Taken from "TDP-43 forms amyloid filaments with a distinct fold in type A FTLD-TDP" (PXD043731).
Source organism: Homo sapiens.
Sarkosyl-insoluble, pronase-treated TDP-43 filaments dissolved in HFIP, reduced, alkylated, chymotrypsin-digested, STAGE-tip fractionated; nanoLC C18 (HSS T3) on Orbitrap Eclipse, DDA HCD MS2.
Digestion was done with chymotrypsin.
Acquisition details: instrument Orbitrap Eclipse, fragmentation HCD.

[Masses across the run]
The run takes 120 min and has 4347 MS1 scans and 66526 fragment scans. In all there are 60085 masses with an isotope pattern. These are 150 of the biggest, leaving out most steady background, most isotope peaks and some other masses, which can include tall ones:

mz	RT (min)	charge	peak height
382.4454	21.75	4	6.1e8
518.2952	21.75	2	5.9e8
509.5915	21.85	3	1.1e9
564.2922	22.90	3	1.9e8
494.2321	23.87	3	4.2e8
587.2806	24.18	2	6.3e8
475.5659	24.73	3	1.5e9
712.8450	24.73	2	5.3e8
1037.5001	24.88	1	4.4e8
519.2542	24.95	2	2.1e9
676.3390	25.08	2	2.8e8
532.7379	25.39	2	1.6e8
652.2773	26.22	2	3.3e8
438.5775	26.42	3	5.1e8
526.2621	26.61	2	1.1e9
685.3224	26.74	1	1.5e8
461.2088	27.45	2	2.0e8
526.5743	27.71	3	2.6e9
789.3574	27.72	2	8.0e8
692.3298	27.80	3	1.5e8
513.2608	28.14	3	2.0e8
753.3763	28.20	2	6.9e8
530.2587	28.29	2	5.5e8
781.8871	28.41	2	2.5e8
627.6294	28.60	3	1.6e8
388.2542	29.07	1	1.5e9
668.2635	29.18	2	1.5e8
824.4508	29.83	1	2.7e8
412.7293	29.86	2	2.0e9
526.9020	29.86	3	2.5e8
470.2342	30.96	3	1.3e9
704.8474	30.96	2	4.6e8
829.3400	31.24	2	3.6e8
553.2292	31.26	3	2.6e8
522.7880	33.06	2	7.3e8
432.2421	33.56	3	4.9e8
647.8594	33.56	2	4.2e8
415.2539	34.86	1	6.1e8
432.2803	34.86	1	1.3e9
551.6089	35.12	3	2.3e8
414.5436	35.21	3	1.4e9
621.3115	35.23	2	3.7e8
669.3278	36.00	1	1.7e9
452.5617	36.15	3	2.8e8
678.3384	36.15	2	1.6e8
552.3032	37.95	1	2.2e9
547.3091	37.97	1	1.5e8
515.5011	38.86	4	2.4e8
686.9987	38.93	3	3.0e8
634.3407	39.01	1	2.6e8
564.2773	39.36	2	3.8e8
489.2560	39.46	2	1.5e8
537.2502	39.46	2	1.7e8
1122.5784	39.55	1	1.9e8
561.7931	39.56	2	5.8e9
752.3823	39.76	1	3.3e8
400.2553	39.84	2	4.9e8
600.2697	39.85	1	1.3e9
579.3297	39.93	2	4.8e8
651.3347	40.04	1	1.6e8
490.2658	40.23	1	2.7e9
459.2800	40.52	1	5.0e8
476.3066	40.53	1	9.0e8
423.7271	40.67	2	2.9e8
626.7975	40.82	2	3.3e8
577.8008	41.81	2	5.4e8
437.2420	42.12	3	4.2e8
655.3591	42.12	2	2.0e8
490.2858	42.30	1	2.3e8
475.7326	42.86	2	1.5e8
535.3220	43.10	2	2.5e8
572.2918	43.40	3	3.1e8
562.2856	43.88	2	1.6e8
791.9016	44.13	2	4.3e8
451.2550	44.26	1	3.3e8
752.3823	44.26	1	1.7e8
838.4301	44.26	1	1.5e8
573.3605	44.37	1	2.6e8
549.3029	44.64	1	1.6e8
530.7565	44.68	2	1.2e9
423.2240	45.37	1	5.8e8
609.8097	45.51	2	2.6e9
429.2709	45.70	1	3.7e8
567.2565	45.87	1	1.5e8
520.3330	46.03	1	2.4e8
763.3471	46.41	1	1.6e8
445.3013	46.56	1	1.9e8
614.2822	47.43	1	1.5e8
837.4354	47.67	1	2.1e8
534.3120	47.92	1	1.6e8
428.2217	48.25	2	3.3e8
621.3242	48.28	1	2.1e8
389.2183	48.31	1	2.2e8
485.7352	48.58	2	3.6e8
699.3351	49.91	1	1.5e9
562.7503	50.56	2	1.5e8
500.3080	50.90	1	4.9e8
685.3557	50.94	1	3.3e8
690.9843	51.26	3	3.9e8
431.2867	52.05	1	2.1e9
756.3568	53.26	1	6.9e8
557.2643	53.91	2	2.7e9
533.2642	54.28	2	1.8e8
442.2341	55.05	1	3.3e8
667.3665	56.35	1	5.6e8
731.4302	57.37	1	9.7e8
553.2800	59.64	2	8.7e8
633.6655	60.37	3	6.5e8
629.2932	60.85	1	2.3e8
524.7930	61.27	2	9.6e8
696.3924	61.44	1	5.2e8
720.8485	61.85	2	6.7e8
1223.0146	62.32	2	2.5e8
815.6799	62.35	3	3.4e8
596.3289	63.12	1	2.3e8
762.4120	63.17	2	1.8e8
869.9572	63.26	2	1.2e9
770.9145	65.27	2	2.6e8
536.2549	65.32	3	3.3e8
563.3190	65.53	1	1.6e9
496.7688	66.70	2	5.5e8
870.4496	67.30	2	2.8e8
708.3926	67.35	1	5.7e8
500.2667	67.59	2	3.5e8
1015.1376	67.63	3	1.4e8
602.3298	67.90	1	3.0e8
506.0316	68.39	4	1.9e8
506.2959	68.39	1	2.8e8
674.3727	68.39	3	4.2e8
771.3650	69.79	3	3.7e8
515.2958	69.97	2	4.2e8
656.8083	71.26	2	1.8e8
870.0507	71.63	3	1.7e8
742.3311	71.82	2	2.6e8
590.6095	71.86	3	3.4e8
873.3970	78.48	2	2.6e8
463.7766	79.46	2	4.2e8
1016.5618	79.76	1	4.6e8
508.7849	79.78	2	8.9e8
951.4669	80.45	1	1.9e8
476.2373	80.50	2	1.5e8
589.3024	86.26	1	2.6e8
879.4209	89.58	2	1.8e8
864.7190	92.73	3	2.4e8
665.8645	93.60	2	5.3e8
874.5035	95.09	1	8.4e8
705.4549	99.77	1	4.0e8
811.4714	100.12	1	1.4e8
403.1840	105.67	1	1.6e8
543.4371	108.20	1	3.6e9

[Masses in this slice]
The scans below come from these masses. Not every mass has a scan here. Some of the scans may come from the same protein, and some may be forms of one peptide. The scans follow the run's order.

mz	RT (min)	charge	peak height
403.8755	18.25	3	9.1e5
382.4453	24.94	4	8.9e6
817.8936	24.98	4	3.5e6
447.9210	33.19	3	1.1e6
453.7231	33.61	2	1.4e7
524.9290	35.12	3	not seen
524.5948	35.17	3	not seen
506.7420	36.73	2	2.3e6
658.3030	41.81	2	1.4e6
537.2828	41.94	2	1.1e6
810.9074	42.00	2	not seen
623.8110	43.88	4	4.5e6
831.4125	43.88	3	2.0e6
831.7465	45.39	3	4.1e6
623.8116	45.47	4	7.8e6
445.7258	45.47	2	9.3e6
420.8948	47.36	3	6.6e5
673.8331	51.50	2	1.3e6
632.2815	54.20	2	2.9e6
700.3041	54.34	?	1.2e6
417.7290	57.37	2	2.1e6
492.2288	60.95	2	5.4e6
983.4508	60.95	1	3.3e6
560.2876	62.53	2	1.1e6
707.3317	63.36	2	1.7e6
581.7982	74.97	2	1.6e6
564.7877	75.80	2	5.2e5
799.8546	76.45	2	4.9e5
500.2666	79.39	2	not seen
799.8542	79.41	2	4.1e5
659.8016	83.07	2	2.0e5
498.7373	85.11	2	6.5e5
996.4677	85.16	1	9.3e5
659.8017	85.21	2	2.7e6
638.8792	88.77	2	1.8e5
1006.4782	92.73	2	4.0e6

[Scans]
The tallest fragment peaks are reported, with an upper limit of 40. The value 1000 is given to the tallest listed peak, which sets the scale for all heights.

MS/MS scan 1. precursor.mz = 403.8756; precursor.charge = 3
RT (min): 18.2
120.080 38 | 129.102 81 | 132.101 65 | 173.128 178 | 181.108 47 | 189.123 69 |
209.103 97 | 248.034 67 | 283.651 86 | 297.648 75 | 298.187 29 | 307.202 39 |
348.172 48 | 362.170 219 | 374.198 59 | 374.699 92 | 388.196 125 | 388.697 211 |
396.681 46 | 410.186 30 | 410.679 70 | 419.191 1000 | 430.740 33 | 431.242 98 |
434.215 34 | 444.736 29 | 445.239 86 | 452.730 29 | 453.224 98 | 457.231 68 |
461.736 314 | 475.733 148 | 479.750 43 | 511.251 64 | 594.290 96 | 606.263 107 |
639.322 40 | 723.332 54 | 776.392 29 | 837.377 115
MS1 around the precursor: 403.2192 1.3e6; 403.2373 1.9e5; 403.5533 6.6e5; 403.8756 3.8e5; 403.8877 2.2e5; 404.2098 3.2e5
Proposed peptide: RHYHENIAAV, secure
From: Myelin and lymphocyte protein (MAL, P21145)
Identified fragments: 189.123 is y2, 297.648 is b4(2+), 362.170 is b5(2+), 410.186 is b6-H2O(2+), 410.679 is b6-NH3(2+), 419.191 is b6(2+), 457.231 is b3, 475.733 is b7(2+), 511.251 is b8(2+), 594.290 is b4, 723.332 is b5, 837.377 is b6

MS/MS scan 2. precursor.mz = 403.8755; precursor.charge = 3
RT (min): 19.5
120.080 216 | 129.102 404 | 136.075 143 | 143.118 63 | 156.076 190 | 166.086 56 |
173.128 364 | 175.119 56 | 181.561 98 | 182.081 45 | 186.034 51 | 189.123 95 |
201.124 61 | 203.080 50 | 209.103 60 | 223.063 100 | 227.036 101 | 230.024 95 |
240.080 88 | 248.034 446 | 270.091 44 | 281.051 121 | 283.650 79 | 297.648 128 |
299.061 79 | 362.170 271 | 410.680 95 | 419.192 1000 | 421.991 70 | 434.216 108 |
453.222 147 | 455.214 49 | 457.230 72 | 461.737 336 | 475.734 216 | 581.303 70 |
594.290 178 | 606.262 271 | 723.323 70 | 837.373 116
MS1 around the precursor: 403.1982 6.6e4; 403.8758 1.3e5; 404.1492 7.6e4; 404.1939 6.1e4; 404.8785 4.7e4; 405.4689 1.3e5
The same precursor as scan 1. The peaks in common include scan 1's b3, b4, b4(2+), b5(2+), b6, b6(2+), b7(2+) and y2.
Proposed peptide: RHYHENIAAV, secure
From: Myelin and lymphocyte protein (MAL, P21145)
Identified fragments: 136.075 is Imm-Y, 189.123 is y2, 297.648 is b4(2+), 362.170 is b5(2+), 410.680 is b6-NH3(2+), 419.192 is b6(2+), 457.230 is b3, 475.734 is b7(2+), 594.290 is b4, 837.373 is b6

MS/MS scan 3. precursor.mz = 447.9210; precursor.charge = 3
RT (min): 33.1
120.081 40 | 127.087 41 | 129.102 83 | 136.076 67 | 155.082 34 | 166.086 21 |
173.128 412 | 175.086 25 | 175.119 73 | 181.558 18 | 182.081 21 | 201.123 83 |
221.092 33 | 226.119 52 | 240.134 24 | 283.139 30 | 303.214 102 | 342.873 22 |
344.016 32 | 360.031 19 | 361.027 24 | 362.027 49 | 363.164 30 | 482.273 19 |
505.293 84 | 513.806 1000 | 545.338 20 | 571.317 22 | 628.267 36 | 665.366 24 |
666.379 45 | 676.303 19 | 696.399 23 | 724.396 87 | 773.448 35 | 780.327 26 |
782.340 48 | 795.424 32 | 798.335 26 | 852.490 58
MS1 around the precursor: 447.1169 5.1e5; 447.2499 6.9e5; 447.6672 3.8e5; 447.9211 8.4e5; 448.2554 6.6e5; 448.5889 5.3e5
Proposed peptide: SLDPRVELEKR, secure
From: Limbic system-associated membrane protein (LSAMP, Q13449)
Identified fragments: 173.128 is a2, 175.119 is y1, 201.123 is b2, 303.214 is y2, 342.873 is y8(3+), 482.273 is int(LDPR), 505.293 is y8-NH3(2+), 513.806 is y8(2+), 545.338 is y4, 571.317 is y9(2+), 724.396 is int(PRVELE), 773.448 is y6

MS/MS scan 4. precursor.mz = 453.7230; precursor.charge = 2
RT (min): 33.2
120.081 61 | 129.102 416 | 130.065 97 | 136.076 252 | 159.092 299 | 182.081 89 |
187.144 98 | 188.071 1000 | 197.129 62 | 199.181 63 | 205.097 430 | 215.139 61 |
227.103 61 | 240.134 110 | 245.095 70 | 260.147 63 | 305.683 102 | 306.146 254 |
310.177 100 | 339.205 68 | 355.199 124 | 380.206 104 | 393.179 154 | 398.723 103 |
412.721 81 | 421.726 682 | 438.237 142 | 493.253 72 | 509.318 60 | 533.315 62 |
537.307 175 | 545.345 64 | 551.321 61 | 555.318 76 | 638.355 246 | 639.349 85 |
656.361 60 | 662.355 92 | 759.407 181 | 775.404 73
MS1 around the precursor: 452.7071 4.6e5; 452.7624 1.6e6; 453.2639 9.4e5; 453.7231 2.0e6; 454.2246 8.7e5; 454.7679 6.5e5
Proposed peptide: M[Oxidation]PEKVTW, secure
From: Large ribosomal subunit protein eL19 (RPL19, P84098)
Identified fragments: 159.092 is Imm-W, 205.097 is y1, 245.095 is b2, 306.146 is y2, 355.199 is int(PEK), 380.206 is y6(2+), 421.726 is precursor-CH4SO(2+), 438.237 is b4-CH4SO, 533.315 is y4, 537.307 is b5-CH4SO, 555.318 is int(PEKVT), 638.355 is b6-CH4SO, 662.355 is y5, 759.407 is y6

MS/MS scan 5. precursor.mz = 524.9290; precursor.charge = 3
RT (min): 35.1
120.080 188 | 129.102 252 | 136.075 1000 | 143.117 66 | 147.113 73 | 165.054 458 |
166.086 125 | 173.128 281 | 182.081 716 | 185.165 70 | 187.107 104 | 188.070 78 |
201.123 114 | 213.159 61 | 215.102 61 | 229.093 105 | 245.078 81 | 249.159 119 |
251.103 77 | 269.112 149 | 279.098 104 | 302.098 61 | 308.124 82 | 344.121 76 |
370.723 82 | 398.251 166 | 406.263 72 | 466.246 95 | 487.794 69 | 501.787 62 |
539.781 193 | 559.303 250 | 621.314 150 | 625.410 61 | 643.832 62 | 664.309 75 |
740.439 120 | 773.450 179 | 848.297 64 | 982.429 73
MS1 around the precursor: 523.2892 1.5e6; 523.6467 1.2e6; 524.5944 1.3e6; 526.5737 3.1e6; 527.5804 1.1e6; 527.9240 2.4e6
Proposed peptide: RIQKVDVYDEGSY with an M+1 precursor, secure
From: Limbic system-associated membrane protein (LSAMP, Q13449)
Identified fragments: 136.075 is Imm-Y, 182.081 is y1, 187.107 is int(VD-CO), 215.102 is int(VD), 245.078 is int(DE), 251.103 is y2-H2O, 269.112 is y2, 279.098 is int(YD), 302.098 is int(DEG), 308.124 is y3-H2O, 370.723 is b6(2+), 398.251 is b3, 501.787 is b8(2+), 559.303 is b9(2+), 625.410 is b5, 740.439 is b6

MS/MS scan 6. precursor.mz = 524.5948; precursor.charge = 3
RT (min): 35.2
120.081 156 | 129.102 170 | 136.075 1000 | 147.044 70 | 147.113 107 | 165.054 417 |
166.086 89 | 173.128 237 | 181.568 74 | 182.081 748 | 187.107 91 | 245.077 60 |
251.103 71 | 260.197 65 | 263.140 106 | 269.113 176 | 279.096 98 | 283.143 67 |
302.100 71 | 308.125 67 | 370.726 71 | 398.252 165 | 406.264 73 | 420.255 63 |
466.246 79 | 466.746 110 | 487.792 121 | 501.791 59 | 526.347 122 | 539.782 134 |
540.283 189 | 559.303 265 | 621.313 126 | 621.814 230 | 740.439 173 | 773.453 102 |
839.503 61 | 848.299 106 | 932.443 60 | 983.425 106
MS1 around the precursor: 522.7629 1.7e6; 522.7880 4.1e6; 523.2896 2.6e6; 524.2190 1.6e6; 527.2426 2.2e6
Proposed peptide: RIQKVDVYDEGSY, secure
From: Limbic system-associated membrane protein (LSAMP, Q13449)
Identified fragments: 136.075 is Imm-Y, 182.081 is y1, 245.077 is int(DE), 251.103 is y2-H2O, 263.140 is int(VY), 269.113 is y2, 279.096 is int(YD), 302.100 is int(DEG), 308.125 is y3-H2O, 370.726 is b6(2+), 398.252 is b3, 420.255 is b7(2+), 501.791 is b8(2+), 526.347 is b4, 559.303 is b9(2+), 740.439 is b6, 839.503 is b7

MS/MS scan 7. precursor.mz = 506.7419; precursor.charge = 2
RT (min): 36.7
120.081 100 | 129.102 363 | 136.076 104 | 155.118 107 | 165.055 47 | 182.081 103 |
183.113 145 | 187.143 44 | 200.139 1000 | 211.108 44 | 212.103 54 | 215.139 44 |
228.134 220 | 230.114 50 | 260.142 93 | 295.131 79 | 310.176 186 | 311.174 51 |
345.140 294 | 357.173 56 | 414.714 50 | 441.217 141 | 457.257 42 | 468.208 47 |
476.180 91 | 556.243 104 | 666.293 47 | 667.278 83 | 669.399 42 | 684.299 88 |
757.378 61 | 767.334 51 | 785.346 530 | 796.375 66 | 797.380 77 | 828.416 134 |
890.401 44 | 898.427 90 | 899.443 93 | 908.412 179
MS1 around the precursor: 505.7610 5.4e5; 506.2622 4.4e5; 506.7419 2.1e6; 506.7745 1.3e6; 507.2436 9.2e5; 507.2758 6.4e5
Proposed peptide: NLTQDMKY, secure
From: Glutathione S-transferase LANCL1 (LANCL1, O43813)
Identified fragments: 136.076 is Imm-Y, 182.081 is y1, 187.143 is int(LT-CO), 200.139 is a2, 211.108 is b2-NH3, 212.103 is int(TQ-H2O), 215.139 is int(LT), 228.134 is b2, 230.114 is int(TQ), 260.142 is int(MK), 310.176 is y2, 311.174 is b3-H2O, 345.140 is int(TQD), 441.217 is y3, 476.180 is int(TQDM), 556.243 is y4, 666.293 is y5-H2O, 667.278 is y5-NH3, 684.299 is y5, 767.334 is y6-H2O, 785.346 is y6, 898.427 is y7

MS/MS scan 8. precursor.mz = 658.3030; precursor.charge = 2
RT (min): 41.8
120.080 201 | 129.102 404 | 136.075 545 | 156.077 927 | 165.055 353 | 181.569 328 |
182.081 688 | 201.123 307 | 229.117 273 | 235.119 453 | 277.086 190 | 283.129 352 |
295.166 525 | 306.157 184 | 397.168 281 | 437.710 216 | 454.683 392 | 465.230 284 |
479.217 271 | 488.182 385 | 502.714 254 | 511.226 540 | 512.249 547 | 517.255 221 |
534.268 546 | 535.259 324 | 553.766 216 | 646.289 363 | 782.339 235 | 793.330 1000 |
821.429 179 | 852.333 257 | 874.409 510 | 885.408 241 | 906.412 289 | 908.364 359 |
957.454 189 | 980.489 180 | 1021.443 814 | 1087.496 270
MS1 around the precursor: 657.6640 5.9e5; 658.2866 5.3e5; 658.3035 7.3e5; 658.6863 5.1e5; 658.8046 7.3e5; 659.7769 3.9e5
Proposed peptide: IDPHAPNEM[Oxidation]LY, secure
From: Glutathione S-transferase LANCL1 (LANCL1, O43813)
Identified fragments: 136.075 is Imm-Y, 182.081 is y1, 201.123 is a2, 229.117 is b2, 295.166 is y2, 306.157 is int(PHA), 437.710 is b8(2+), 488.182 is int(PNEM[Oxidation]), 502.714 is b9-NH3(2+), 511.226 is b9(2+), 517.255 is int(PHAPN), 534.268 is b5, 782.339 is y6, 874.409 is b8, 1021.443 is b9, 1087.496 is y9

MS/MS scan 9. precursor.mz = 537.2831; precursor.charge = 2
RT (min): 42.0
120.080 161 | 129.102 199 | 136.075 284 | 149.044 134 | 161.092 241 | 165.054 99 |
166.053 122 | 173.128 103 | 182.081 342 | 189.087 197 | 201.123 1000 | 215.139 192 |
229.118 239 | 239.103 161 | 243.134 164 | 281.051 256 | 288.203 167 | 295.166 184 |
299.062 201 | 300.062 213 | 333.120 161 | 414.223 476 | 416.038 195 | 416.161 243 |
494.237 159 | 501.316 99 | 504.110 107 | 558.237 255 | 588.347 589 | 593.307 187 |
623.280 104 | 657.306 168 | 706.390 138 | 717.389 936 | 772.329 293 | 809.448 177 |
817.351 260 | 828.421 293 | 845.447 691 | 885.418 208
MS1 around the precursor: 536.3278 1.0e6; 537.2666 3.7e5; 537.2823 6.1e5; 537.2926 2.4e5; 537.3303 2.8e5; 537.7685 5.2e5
Proposed peptide: DLQESNVRL, secure
From: Septin-6 (SEPTIN6, Q14141)
Identified fragments: 201.123 is a2, 229.118 is b2, 288.203 is y2, 414.223 is y7-H2O(2+), 501.316 is y4, 588.347 is y5, 717.389 is y6, 828.421 is y7-NH3, 845.447 is y7

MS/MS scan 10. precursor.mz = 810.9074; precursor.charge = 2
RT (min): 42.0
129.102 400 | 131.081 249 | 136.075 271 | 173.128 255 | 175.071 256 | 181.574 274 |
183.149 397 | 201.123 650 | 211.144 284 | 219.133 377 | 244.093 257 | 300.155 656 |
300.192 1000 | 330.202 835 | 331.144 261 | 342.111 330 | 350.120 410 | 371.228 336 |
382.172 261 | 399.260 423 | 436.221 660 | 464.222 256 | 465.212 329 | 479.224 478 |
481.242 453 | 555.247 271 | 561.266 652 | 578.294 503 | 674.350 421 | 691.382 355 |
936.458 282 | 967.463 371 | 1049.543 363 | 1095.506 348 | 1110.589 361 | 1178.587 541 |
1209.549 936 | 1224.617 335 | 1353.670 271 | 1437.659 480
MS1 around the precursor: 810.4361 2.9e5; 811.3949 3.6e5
Proposed peptide: SANGLEIKSTEGQSSL, probable
From: Limbic system-associated membrane protein (LSAMP, Q13449)
Identified fragments: 131.081 is a2, 201.123 is y2-H2O, 219.133 is y2, 555.247 is b6-NH3, 936.458 is y9, 1049.543 is y10, 1178.587 is y11

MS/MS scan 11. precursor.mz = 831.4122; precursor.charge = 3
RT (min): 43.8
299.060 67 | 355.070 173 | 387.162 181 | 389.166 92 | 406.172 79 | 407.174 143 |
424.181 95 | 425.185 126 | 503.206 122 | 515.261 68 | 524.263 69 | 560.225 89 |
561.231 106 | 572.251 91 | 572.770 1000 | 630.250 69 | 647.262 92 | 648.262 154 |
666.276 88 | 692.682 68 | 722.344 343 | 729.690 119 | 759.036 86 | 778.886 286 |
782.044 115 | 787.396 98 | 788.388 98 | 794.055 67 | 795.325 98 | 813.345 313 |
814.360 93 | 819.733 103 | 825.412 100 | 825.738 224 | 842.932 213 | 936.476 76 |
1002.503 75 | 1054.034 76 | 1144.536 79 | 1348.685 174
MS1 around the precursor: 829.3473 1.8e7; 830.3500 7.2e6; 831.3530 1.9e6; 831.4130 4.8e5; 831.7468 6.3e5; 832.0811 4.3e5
Proposed peptide: RDDTRINSAN[Deamidated]GLEIKSTEGQSSL, probable
From: Limbic system-associated membrane protein (LSAMP, Q13449)
Identified fragments: 387.162 is b3, 515.261 is b9(2+), 572.770 is b10(2+), 722.344 is b13(2+), 778.886 is b14(2+), 825.412 is precursor-H2O(3+), 825.738 is precursor-NH3(3+), 842.932 is b15(2+), 1144.536 is b10, 1348.685 is y13

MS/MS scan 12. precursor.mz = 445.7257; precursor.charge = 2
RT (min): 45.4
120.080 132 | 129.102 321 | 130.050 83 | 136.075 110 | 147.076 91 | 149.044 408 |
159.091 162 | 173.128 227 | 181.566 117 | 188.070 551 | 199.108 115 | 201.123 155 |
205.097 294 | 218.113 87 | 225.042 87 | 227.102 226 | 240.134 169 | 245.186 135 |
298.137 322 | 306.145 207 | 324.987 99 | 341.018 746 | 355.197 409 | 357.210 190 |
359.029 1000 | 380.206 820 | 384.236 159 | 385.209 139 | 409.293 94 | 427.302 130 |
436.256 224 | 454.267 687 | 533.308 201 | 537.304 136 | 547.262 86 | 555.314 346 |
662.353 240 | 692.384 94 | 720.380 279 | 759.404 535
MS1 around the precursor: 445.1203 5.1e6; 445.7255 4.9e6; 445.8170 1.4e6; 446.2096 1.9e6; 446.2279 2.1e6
Compared with scan 4, the neutral mass is about 15.99 Da lighter. Recurring here: scan 4's y1, y2, y4, y5, y6 and y6(2+).
Proposed peptide: MPEKVTW, favoured; else PEKVTWM, outside chance
The fragments do not clearly separate these candidates.
From: Large ribosomal subunit protein eL19 (RPL19, P84098), if the peptide is right
Identified fragments (top candidate): 159.091 is Imm-W, 205.097 is y1, 306.145 is y2, 355.197 is int(PEK), 380.206 is y6(2+), 454.267 is int(PEKV), 533.308 is y4, 555.314 is int(PEKVT), 662.353 is y5, 759.404 is y6

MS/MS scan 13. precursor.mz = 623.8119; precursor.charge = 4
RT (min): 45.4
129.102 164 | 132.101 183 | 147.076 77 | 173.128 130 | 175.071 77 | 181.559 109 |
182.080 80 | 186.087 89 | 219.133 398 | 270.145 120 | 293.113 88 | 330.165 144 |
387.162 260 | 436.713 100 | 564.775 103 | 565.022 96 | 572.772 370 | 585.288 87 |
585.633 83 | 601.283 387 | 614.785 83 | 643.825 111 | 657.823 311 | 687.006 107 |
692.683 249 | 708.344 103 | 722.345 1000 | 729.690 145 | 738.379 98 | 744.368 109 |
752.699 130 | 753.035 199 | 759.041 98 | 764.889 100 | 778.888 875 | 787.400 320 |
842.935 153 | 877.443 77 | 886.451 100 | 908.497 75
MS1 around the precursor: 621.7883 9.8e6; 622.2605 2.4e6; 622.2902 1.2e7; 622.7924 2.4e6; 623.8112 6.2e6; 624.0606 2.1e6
The same neutral mass as scan 11, in a different charge state, but 2 min later. A modification may sit on another residue here, which would move the fragments between the two sites. The peaks in common include scan 11's b3, b10(2+), b13(2+), b14(2+) and b15(2+).
Proposed peptide: RDDTRIN[Deamidated]SANGLEIKSTEGQSSL, uncertain; else RDDTRINSAN[Deamidated]GLEIKSTEGQSSL, outside chance
Too few site-determining ions to place the modification firmly.
From: Limbic system-associated membrane protein (LSAMP, Q13449)
Identified fragments (top candidate): 132.101 is y1, 147.076 is int(SS-CO), 175.071 is int(SS), 186.087 is int(AN), 219.133 is y2, 387.162 is b3, 436.713 is b7(2+), 572.772 is b10(2+), 601.283 is b11(2+), 657.823 is b12(2+), 687.006 is b19(3+), 722.345 is b13(2+), 729.690 is b20(3+), 778.888 is b14(2+), 842.935 is b15(2+), 877.443 is b16-H2O(2+), 886.451 is b16(2+)

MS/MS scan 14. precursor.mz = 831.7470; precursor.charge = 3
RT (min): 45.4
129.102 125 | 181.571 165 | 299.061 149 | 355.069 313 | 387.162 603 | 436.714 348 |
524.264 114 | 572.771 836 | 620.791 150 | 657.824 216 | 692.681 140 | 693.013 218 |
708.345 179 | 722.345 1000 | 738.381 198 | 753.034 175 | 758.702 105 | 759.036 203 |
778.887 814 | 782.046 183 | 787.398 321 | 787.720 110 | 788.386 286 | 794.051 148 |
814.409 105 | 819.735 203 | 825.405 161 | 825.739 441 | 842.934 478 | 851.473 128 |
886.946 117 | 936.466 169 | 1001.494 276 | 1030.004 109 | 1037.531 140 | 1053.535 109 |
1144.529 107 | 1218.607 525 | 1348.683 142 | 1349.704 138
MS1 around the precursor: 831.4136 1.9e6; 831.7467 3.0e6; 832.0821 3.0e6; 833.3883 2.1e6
Proposed peptide: RDDTRIN[Deamidated]SANGLEIKSTEGQSSL with an M+1 precursor, outside chance; else RDDTRINSAN[Deamidated]GLEIKSTEGQSSL with an M+1 precursor, outside chance
From: Limbic system-associated membrane protein (LSAMP, Q13449), if the peptide is right
Identified fragments (top candidate): 387.162 is b3, 436.714 is b7(2+), 572.771 is b10(2+), 657.824 is b12(2+), 722.345 is b13(2+), 778.887 is b14(2+), 825.405 is precursor-H2O(3+), 825.739 is precursor-NH3(3+), 842.934 is b15(2+), 936.466 is y9, 1001.494 is b18(2+), 1030.004 is b19(2+), 1053.535 is y20(2+), 1144.529 is b10, 1348.683 is y13

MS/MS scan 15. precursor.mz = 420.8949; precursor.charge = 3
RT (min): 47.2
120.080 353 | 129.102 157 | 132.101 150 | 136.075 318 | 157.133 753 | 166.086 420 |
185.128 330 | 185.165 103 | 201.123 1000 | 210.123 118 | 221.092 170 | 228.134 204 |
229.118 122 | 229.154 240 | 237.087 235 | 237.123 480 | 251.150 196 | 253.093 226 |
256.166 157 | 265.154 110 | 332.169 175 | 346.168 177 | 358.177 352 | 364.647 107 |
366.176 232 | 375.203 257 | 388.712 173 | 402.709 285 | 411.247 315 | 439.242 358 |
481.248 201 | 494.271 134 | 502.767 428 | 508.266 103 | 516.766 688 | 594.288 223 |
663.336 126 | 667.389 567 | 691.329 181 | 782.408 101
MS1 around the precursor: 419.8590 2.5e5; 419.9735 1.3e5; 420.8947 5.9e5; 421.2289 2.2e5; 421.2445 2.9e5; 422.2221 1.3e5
Proposed peptide: DIIHDPGRGAPL, secure
From: Large ribosomal subunit protein uL2 (RPL8, P62917)
Identified fragments: 132.101 is y1, 201.123 is a2, 229.118 is b2, 229.154 is y2, 346.168 is b6(2+), 366.176 is int(IHD), 439.242 is int(PGRGA), 481.248 is b9(2+), 508.266 is y10-NH3(2+), 516.766 is b10(2+), 594.288 is b5, 667.389 is y7, 691.329 is b6, 782.408 is y8

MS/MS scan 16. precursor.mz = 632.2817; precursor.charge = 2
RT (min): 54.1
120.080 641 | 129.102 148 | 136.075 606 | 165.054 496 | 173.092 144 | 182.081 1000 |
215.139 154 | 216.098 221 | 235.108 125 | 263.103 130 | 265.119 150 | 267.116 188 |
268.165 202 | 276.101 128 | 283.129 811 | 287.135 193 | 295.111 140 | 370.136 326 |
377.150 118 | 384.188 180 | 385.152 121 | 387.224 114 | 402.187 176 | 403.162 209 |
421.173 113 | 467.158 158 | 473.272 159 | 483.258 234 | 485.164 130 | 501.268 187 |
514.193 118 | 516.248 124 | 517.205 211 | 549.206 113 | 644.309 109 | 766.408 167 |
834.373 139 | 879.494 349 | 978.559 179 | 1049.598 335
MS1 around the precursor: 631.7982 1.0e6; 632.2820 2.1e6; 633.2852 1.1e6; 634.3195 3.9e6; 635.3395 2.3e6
Proposed peptide: ATITM[Oxidation]QDGFTY, secure
From: Myelin and lymphocyte protein (MAL, P21145)
Identified fragments: 120.080 is Imm-F, 136.075 is Imm-Y, 173.092 is b2, 182.081 is y1, 215.139 is int(TI), 265.119 is y2-H2O, 268.165 is b3-H2O, 276.101 is int(M[Oxidation]Q), 283.129 is y2, 377.150 is int(TM[Oxidation]Q), 387.224 is b4, 421.173 is int(DGFT), 516.248 is b5-H2O, 644.309 is b6-H2O, 834.373 is b8

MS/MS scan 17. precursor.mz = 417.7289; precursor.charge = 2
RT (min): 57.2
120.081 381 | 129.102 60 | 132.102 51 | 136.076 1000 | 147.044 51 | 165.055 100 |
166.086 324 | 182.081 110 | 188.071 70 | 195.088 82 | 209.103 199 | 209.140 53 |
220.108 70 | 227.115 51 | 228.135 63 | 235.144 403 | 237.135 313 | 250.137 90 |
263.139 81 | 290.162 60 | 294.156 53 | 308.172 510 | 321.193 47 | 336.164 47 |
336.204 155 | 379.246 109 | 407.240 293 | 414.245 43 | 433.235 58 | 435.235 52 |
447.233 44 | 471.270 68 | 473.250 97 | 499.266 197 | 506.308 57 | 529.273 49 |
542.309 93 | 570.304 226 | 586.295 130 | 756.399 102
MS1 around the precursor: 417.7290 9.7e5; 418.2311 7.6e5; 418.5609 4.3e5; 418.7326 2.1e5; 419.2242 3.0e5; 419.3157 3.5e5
Proposed peptide: YVVHAVF, secure
From: Myelin and lymphocyte protein (MAL, P21145)
Identified fragments: 120.081 is Imm-F, 136.076 is Imm-Y, 166.086 is y1, 209.103 is int(HA), 209.140 is int(VH-CO), 235.144 is a2, 237.135 is int(VH), 250.137 is b4(2+), 263.139 is b2, 308.172 is int(VHA), 336.204 is int(VVH), 407.240 is int(VVHA), 471.270 is a4, 473.250 is y4, 499.266 is b4, 542.309 is a5, 570.304 is b5

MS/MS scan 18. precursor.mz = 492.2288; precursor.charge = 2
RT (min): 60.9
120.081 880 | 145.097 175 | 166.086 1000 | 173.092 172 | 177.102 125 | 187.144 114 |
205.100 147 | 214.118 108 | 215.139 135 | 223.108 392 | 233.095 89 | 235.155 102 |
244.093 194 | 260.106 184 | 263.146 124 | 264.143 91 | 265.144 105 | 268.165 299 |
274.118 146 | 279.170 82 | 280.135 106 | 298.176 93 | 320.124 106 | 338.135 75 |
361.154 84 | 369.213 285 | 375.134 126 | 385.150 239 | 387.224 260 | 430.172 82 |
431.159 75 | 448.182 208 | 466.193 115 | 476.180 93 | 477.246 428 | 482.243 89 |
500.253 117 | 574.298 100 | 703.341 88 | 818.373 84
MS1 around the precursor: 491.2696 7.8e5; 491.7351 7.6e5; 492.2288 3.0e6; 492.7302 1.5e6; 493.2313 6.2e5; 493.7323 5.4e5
Proposed peptide: ATITMQDGF, secure
From: Myelin and lymphocyte protein (MAL, P21145)
Identified fragments: 120.081 is Imm-F, 145.097 is a2, 166.086 is y1, 173.092 is b2, 187.144 is int(TI-CO), 205.100 is int(TM-CO), 215.139 is int(TI), 223.108 is y2, 233.095 is int(TM), 244.093 is int(QD), 260.106 is int(MQ), 268.165 is b3-H2O, 320.124 is y3-H2O, 338.135 is y3, 361.154 is int(TMQ), 369.213 is b4-H2O, 375.134 is int(MQD), 387.224 is b4, 448.182 is y4-H2O, 466.193 is y4, 476.180 is int(TMQD), 500.253 is b5-H2O, 818.373 is b8

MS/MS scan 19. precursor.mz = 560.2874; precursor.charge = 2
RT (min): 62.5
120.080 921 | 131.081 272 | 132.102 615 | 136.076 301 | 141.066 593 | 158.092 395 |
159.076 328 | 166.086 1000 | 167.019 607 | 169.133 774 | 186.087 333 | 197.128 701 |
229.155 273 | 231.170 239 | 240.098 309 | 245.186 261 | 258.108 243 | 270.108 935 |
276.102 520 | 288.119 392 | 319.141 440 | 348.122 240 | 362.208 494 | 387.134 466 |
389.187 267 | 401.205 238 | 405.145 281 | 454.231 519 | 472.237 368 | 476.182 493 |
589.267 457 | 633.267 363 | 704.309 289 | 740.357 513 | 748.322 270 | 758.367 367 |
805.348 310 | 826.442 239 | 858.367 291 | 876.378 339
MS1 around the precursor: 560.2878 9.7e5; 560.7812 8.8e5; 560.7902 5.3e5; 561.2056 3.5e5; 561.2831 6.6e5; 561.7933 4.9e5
Proposed peptide: EQLTGQTPVF, probable
From: Large ribosomal subunit protein uL5 (RPL11, P62913)
Identified fragments: 120.080 is Imm-F, 166.086 is y1, 240.098 is b2-H2O, 258.108 is b2, 362.208 is y3, 454.231 is b4-H2O, 472.237 is b4, 740.357 is b7-H2O, 758.367 is b7

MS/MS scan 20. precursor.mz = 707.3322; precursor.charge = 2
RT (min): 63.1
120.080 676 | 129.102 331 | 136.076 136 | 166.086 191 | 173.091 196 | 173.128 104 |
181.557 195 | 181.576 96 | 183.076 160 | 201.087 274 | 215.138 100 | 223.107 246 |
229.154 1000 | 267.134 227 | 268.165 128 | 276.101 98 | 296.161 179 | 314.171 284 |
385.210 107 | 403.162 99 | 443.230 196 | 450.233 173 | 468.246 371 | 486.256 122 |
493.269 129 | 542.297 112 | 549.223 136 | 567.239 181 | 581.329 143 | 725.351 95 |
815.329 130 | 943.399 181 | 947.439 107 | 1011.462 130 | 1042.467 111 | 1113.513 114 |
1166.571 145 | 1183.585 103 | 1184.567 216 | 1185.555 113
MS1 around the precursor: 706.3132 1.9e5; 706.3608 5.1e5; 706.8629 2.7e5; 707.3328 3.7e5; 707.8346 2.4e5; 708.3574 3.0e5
Proposed peptide: EALATITM[Oxidation]QDGFT, secure
From: Myelin and lymphocyte protein (MAL, P21145)
Identified fragments: 120.080 is Imm-F, 173.091 is a2, 183.076 is b2-H2O, 201.087 is b2, 215.138 is int(TI), 267.134 is y2, 276.101 is int(M[Oxidation]Q), 296.161 is b3-H2O, 314.171 is b3, 385.210 is b4, 468.246 is b5-H2O, 486.256 is b5, 549.223 is y5-H2O, 567.239 is y5, 581.329 is b6-H2O, 815.329 is y7

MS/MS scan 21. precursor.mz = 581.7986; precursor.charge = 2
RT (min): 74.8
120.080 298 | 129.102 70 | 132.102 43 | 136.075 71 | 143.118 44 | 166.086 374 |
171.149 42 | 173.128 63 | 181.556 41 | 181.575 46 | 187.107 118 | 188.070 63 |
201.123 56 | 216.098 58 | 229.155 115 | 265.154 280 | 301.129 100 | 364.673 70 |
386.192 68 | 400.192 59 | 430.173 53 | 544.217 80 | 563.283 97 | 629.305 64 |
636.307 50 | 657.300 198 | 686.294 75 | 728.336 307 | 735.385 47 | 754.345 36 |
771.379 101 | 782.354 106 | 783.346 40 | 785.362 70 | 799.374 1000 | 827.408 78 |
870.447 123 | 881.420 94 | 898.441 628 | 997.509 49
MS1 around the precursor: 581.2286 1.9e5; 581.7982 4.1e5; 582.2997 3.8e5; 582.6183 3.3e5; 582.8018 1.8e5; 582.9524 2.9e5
Proposed peptide: YHENIAAVVF, secure
From: Myelin and lymphocyte protein (MAL, P21145)
Identified fragments: 120.080 is Imm-F, 136.075 is Imm-Y, 166.086 is y1, 265.154 is y2, 301.129 is b2, 364.673 is b6(2+), 400.192 is b7(2+), 430.173 is b3, 544.217 is b4, 629.305 is a5, 657.300 is b5, 728.336 is b6, 771.379 is a7, 782.354 is b7-NH3, 799.374 is b7, 870.447 is a8, 881.420 is b8-NH3, 898.441 is b8, 997.509 is b9

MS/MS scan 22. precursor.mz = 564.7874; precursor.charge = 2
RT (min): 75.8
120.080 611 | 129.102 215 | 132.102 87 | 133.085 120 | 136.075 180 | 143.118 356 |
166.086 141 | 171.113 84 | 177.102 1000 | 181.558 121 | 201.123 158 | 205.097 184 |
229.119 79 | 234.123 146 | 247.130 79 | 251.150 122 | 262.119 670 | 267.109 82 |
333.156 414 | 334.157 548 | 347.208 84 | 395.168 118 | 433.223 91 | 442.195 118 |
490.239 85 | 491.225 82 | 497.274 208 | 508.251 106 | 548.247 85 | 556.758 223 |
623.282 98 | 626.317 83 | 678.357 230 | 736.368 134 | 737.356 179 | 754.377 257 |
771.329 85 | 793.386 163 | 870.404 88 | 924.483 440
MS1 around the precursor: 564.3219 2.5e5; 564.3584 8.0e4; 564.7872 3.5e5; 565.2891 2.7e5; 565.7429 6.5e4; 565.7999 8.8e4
Proposed peptide: GFGIQEHIDL, secure
From: Large ribosomal subunit protein uL5 (RPL11, P62913)
Identified fragments: 120.080 is Imm-F, 132.102 is y1, 143.118 is int(GI-CO), 171.113 is int(GI), 177.102 is a2, 205.097 is b2, 229.119 is y2-H2O, 234.123 is a3, 247.130 is y2, 251.150 is int(HI), 262.119 is b3, 267.109 is int(EH), 395.168 is int(QEH), 490.239 is b9-H2O(2+), 497.274 is y4, 508.251 is int(IQEH), 626.317 is y5, 736.368 is y6-H2O, 737.356 is y6-NH3, 754.377 is y6, 924.483 is y8

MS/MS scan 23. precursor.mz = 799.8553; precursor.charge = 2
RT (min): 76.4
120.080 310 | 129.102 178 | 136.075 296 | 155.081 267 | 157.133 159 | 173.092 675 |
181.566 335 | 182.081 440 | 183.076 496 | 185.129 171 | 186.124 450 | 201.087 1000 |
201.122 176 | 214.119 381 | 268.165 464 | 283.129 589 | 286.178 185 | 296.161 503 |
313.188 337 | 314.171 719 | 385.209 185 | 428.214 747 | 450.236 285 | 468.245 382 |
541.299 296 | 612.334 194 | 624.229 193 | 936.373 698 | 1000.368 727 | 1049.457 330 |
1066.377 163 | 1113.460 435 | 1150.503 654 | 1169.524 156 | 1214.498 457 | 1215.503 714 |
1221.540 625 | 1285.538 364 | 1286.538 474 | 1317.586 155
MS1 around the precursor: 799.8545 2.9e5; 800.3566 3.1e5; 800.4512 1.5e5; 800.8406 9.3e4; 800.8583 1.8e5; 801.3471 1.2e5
Relative to scan 20, this peptide measures about 185.05 Da heavier. Shared peaks include that scan's b2, b3 and b4. Moved by the same mass: that scan's y7 to 1000.368 (y8 here).
Proposed peptide: EALATITM[Oxidation]QDGFTY + a sodium ion in place of a proton (+21.982 Da) (site open), probable
From: Myelin and lymphocyte protein (MAL, P21145)
Identified fragments: 120.080 is Imm-F, 136.075 is Imm-Y, 157.133 is int(AL-CO), 173.092 is a2, 182.081 is y1, 183.076 is b2-H2O, 185.129 is int(AL), 201.087 is b2, 283.129 is y2, 286.178 is a3, 296.161 is b3-H2O, 314.171 is b3, 385.209 is b4, 468.245 is b5-H2O, 624.229 is y5, 936.373 is y8-CH4SO, 1000.368 is y8, 1049.457 is y9-CH4SO, 1113.460 is y9, 1150.503 is y10-CH4SO, 1169.524 is b11, 1214.498 is y10, 1221.540 is y11-CH4SO, 1285.538 is y11, 1286.538 is y11+i

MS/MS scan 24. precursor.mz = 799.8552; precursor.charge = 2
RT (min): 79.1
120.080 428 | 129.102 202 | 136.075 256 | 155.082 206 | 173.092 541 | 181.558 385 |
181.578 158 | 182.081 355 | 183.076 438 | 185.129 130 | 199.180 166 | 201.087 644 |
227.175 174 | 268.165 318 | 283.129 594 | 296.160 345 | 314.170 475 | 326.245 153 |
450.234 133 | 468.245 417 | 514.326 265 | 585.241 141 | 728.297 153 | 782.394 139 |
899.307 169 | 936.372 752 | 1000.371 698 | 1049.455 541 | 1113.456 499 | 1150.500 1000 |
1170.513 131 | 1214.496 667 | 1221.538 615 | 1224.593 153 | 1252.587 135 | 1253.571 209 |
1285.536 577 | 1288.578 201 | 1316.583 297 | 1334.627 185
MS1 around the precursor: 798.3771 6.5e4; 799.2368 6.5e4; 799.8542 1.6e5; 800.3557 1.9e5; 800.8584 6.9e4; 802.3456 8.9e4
Same precursor as scan 23, but 3 min later. The peaks in common include that scan's b2, b3, y1, y2, y8, y9, y10 and y11.
Proposed peptide: EALATITM[Oxidation]QDGFTY with a sodium ion in place of a proton (+21.982 Da); the site is not settled, probable
From: Myelin and lymphocyte protein (MAL, P21145)
Identified fragments: 120.080 is Imm-F, 136.075 is Imm-Y, 173.092 is a2, 182.081 is y1, 183.076 is b2-H2O, 185.129 is int(AL), 201.087 is b2, 283.129 is y2, 296.160 is b3-H2O, 314.170 is b3, 468.245 is b5-H2O, 936.372 is y8-CH4SO, 1000.371 is y8, 1049.455 is y9-CH4SO, 1113.456 is y9, 1150.500 is y10-CH4SO, 1214.496 is y10, 1221.538 is y11-CH4SO, 1252.587 is b12-CH4SO, 1285.536 is y11, 1288.578 is a12, 1316.583 is b12, 1334.627 is y12-CH4SO

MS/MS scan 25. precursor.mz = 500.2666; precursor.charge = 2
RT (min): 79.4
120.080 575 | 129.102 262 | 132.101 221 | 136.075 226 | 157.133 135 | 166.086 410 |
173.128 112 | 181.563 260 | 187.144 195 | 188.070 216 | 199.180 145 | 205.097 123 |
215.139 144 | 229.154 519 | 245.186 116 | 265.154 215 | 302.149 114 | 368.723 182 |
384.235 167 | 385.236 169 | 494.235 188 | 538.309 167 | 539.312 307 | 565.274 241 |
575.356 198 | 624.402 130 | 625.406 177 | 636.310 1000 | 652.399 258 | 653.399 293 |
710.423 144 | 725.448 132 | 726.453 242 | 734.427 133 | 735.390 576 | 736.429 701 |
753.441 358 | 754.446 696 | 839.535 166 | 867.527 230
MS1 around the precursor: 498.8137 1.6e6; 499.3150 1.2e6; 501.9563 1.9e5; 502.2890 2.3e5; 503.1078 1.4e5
Compared with scan 21, this peptide measures about 163.06 Da lighter. The peaks in common include that scan's y1 and y2. Shifted by that mass: that scan's b5 to 494.235 (b4 here), b6 to 565.274 (b5 here), b7 to 636.310 (b6 here).
Proposed peptide: HENIAAVVF, secure
From: Myelin and lymphocyte protein (MAL, P21145)
Identified fragments: 120.080 is Imm-F, 166.086 is y1, 265.154 is y2, 494.235 is b4, 565.274 is b5, 636.310 is b6

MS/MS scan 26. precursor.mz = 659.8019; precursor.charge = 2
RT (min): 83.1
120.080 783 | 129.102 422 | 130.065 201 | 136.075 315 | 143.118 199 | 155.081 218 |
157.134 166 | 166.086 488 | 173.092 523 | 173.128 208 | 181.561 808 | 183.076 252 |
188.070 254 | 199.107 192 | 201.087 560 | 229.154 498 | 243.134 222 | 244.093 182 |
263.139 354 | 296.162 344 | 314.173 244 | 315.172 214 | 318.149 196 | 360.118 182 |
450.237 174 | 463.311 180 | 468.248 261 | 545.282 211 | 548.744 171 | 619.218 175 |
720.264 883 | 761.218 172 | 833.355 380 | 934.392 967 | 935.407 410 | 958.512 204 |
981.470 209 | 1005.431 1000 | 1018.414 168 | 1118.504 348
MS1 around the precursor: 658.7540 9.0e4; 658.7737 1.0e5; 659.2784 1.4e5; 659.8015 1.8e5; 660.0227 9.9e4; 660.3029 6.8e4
Relative to scan 24, the neutral mass is about 280.11 Da lighter. Shared peaks include that scan's b2 and b3. Shifted by that mass: scan 24's y8 to 720.264 (y6 here), y9 to 833.355 (y7 here), y10 to 934.392 (y8 here), y11 to 1005.431 (y9 here).
Proposed peptide: EALATITMQDGF plus a sodium ion in place of a proton (+21.982 Da), site not determined, probable
From: Myelin and lymphocyte protein (MAL, P21145)
Identified fragments: 120.080 is Imm-F, 166.086 is y1, 173.092 is a2, 183.076 is b2-H2O, 201.087 is b2, 296.162 is b3-H2O, 314.173 is b3, 360.118 is y3, 468.248 is b5-H2O, 619.218 is y5, 720.264 is y6, 833.355 is y7, 934.392 is y8, 1005.431 is y9, 1118.504 is y10

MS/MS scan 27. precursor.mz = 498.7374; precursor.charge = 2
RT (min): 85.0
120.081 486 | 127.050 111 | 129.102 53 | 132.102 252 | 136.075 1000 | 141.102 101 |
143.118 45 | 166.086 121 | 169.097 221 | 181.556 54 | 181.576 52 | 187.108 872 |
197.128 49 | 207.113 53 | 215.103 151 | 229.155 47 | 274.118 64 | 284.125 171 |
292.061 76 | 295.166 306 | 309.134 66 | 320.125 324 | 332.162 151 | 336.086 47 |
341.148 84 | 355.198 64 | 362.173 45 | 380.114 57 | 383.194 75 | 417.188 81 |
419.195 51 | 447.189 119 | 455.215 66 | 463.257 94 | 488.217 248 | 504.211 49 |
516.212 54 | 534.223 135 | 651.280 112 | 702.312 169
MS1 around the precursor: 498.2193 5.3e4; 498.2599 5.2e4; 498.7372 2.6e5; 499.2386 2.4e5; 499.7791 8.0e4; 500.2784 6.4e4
Proposed peptide: DVFGDPAYL, secure
From: Glutathione S-transferase LANCL1 (LANCL1, O43813)
Identified fragments: 120.081 is Imm-F, 132.102 is y1, 136.075 is Imm-Y, 141.102 is int(PA-CO), 169.097 is int(PA), 187.108 is a2, 215.103 is b2, 284.125 is int(DPA), 295.166 is y2, 320.125 is int(FGD), 332.162 is int(PAY), 341.148 is int(GDPA), 362.173 is b3, 419.195 is b4, 447.189 is int(DPAY), 463.257 is y4, 516.212 is b5-H2O, 534.223 is b5, 702.312 is b7

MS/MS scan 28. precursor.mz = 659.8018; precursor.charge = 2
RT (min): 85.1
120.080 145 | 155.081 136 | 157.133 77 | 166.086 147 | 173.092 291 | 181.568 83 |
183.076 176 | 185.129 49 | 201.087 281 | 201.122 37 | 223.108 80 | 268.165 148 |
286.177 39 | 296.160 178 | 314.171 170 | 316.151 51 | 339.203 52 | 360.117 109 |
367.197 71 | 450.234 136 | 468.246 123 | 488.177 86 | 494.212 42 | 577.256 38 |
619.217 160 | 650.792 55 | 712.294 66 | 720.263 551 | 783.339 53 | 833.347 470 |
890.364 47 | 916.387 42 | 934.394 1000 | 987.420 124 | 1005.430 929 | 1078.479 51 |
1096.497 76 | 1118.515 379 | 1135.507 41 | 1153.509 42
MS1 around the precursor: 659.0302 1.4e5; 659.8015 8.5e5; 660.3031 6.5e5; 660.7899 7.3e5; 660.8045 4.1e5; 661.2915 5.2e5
Same precursor as scan 26, but 2 min later. Shared peaks include that scan's y1, y3, y5, y6, y7, y8, y9 and y10.
Proposed peptide: EALATITMQDGF plus a sodium ion in place of a proton (+21.982 Da), site not determined, probable
From: Myelin and lymphocyte protein (MAL, P21145)
Identified fragments: 120.080 is Imm-F, 157.133 is int(AL-CO), 166.086 is y1, 173.092 is a2, 183.076 is b2-H2O, 185.129 is int(AL), 201.087 is b2, 223.108 is y2, 286.177 is a3, 296.160 is b3-H2O, 314.171 is b3, 360.117 is y3, 367.197 is b4-H2O, 468.246 is b5-H2O, 488.177 is y4, 619.217 is y5, 650.792 is precursor-H2O(2+), 720.263 is y6, 833.347 is y7, 916.387 is y8-H2O, 934.394 is y8, 987.420 is y9-H2O, 1005.430 is y9, 1078.479 is b10-H2O, 1096.497 is b10, 1118.515 is y10, 1135.507 is b11-H2O, 1153.509 is b11

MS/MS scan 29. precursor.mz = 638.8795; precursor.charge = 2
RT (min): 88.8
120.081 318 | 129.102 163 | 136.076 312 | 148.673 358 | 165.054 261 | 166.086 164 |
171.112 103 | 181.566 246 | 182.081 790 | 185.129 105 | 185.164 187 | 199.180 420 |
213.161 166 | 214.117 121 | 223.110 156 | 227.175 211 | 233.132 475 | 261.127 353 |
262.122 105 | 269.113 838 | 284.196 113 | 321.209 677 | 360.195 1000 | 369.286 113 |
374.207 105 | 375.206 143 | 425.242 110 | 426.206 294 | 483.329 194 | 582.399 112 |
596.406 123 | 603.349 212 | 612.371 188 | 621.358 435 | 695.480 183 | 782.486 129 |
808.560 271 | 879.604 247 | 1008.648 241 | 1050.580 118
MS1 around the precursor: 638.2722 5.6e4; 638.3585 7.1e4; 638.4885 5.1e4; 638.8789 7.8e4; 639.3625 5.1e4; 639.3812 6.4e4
Proposed peptide: LLGIKAVLAESY, secure
From: Cytoplasmic aconitate hydratase (ACO1, P21399)
Identified fragments: 136.076 is Imm-Y, 182.081 is y1, 199.180 is a2, 227.175 is b2, 269.113 is y2, 284.196 is b3, 596.406 is b6, 695.480 is b7, 808.560 is b8, 879.604 is b9, 1008.648 is b10, 1050.580 is y10

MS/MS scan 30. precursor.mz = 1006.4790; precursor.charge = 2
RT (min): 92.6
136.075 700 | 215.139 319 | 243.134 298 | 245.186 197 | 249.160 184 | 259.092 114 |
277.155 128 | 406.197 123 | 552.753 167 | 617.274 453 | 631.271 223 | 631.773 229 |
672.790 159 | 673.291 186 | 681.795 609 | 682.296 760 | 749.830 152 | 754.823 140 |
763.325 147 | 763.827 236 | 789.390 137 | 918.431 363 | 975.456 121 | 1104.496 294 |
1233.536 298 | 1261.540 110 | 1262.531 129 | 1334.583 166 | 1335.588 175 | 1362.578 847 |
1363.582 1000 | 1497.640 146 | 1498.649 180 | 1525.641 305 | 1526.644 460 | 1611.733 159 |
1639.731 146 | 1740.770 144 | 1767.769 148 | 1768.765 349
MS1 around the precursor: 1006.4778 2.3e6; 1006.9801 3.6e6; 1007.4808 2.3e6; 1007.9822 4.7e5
Proposed peptide: TPTGREFEGEEEYLEIL, secure
From: Limbic system-associated membrane protein (LSAMP, Q13449)
Identified fragments: 136.075 is Imm-Y, 215.139 is int(LE-CO), 243.134 is int(LE), 245.186 is y2, 249.160 is int(YL-CO), 259.092 is int(EE), 277.155 is int(YL), 406.197 is int(EYL), 552.753 is b10(2+), 617.274 is b11(2+), 672.790 is b12-H2O(2+), 673.291 is b12-H2O(2+)+i, 681.795 is b12(2+), 682.296 is b12(2+)+i, 763.325 is b13(2+), 763.827 is b13(2+)+i, 789.390 is b7, 918.431 is b8, 975.456 is b9, 1104.496 is b10, 1233.536 is b11, 1334.583 is a12, 1335.588 is a12+i, 1362.578 is b12, 1363.582 is b12+i, 1497.640 is a13, 1498.649 is a13+i, 1525.641 is b13, 1526.644 is b13+i, 1767.769 is b15

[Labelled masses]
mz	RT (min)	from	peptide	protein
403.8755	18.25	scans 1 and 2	RHYHENIAAV	MAL
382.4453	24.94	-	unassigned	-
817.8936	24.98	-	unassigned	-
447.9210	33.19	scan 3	SLDPRVELEKR	LSAMP
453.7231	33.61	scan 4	M[Oxidation]PEKVTW	RPL19
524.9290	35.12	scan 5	RIQKVDVYDEGSY with an M+1 precursor	LSAMP
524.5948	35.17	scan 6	RIQKVDVYDEGSY	LSAMP
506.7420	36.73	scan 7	NLTQDMKY	LANCL1
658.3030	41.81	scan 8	IDPHAPNEM[Oxidation]LY	LANCL1
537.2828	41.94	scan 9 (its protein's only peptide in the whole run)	DLQESNVRL	SEPTIN6 (rests on one peptide)
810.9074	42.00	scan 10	SANGLEIKSTEGQSSL	LSAMP
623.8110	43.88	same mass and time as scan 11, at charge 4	RDDTRINSAN[Deamidated]GLEIKSTEGQSSL	LSAMP
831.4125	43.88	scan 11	RDDTRINSAN[Deamidated]GLEIKSTEGQSSL	LSAMP
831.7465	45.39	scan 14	RDDTRIN[Deamidated]SANGLEIKSTEGQSSL with an M+1 precursor (only a guess)	LSAMP, if the peptide is right
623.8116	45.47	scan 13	RDDTRIN[Deamidated]SANGLEIKSTEGQSSL (site uncertain)	LSAMP
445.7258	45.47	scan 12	MPEKVTW (uncertain)	RPL19, if the peptide is right
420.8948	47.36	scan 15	DIIHDPGRGAPL	RPL8
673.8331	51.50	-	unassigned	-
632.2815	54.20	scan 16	ATITM[Oxidation]QDGFTY	MAL
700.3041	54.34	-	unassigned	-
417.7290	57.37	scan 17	YVVHAVF	MAL
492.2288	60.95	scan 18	ATITMQDGF	MAL
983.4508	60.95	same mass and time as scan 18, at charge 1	ATITMQDGF	MAL
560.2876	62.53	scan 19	EQLTGQTPVF	RPL11
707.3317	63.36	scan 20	EALATITM[Oxidation]QDGFT	MAL
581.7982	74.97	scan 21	YHENIAAVVF	MAL
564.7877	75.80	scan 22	GFGIQEHIDL	RPL11
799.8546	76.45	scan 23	EALATITM[Oxidation]QDGFTY and a sodium ion in place of a proton (+21.982 Da), position not fixed by the fragments	MAL
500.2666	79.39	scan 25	HENIAAVVF	MAL
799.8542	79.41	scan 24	EALATITM[Oxidation]QDGFTY plus a sodium ion in place of a proton (+21.982 Da), site not determined	MAL
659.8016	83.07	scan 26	EALATITMQDGF, carrying a sodium ion in place of a proton (+21.982 Da) at an undetermined site	MAL
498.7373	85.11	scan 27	DVFGDPAYL	LANCL1
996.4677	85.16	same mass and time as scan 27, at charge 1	DVFGDPAYL	LANCL1
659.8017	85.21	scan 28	EALATITMQDGF + a sodium ion in place of a proton (+21.982 Da) (site open)	MAL
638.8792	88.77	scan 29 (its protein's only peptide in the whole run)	LLGIKAVLAESY	ACO1 (rests on one peptide)
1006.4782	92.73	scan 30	TPTGREFEGEEEYLEIL	LSAMP

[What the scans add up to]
- Scans 1, 2, 16, 17, 18, 20, 21, 23, 24, 25, 26 and 28: 9 peptides of Myelin and lymphocyte protein (MAL, P21145). These scans cover residues 106-131 and 139-145 of its 153 residues.
- Scans 3, 5, 6, 10, 11, 13 and 30: 5 peptides of Limbic system-associated membrane protein (LSAMP, Q13449). These scans cover residues 79-89, 97-109, 169-185 and 253-275 of its 338 residues. Scan 14 may belong here too.
- Scans 7, 8 and 27: 3 peptides of Glutathione S-transferase LANCL1 (LANCL1, O43813). These scans cover residues 77-85, 143-153 and 337-344 of its 399 residues.
- Scans 19 and 22: 2 peptides of Large ribosomal subunit protein uL5 (RPL11, P62913). These scans cover residues 41-50 and 106-115 of its 178 residues.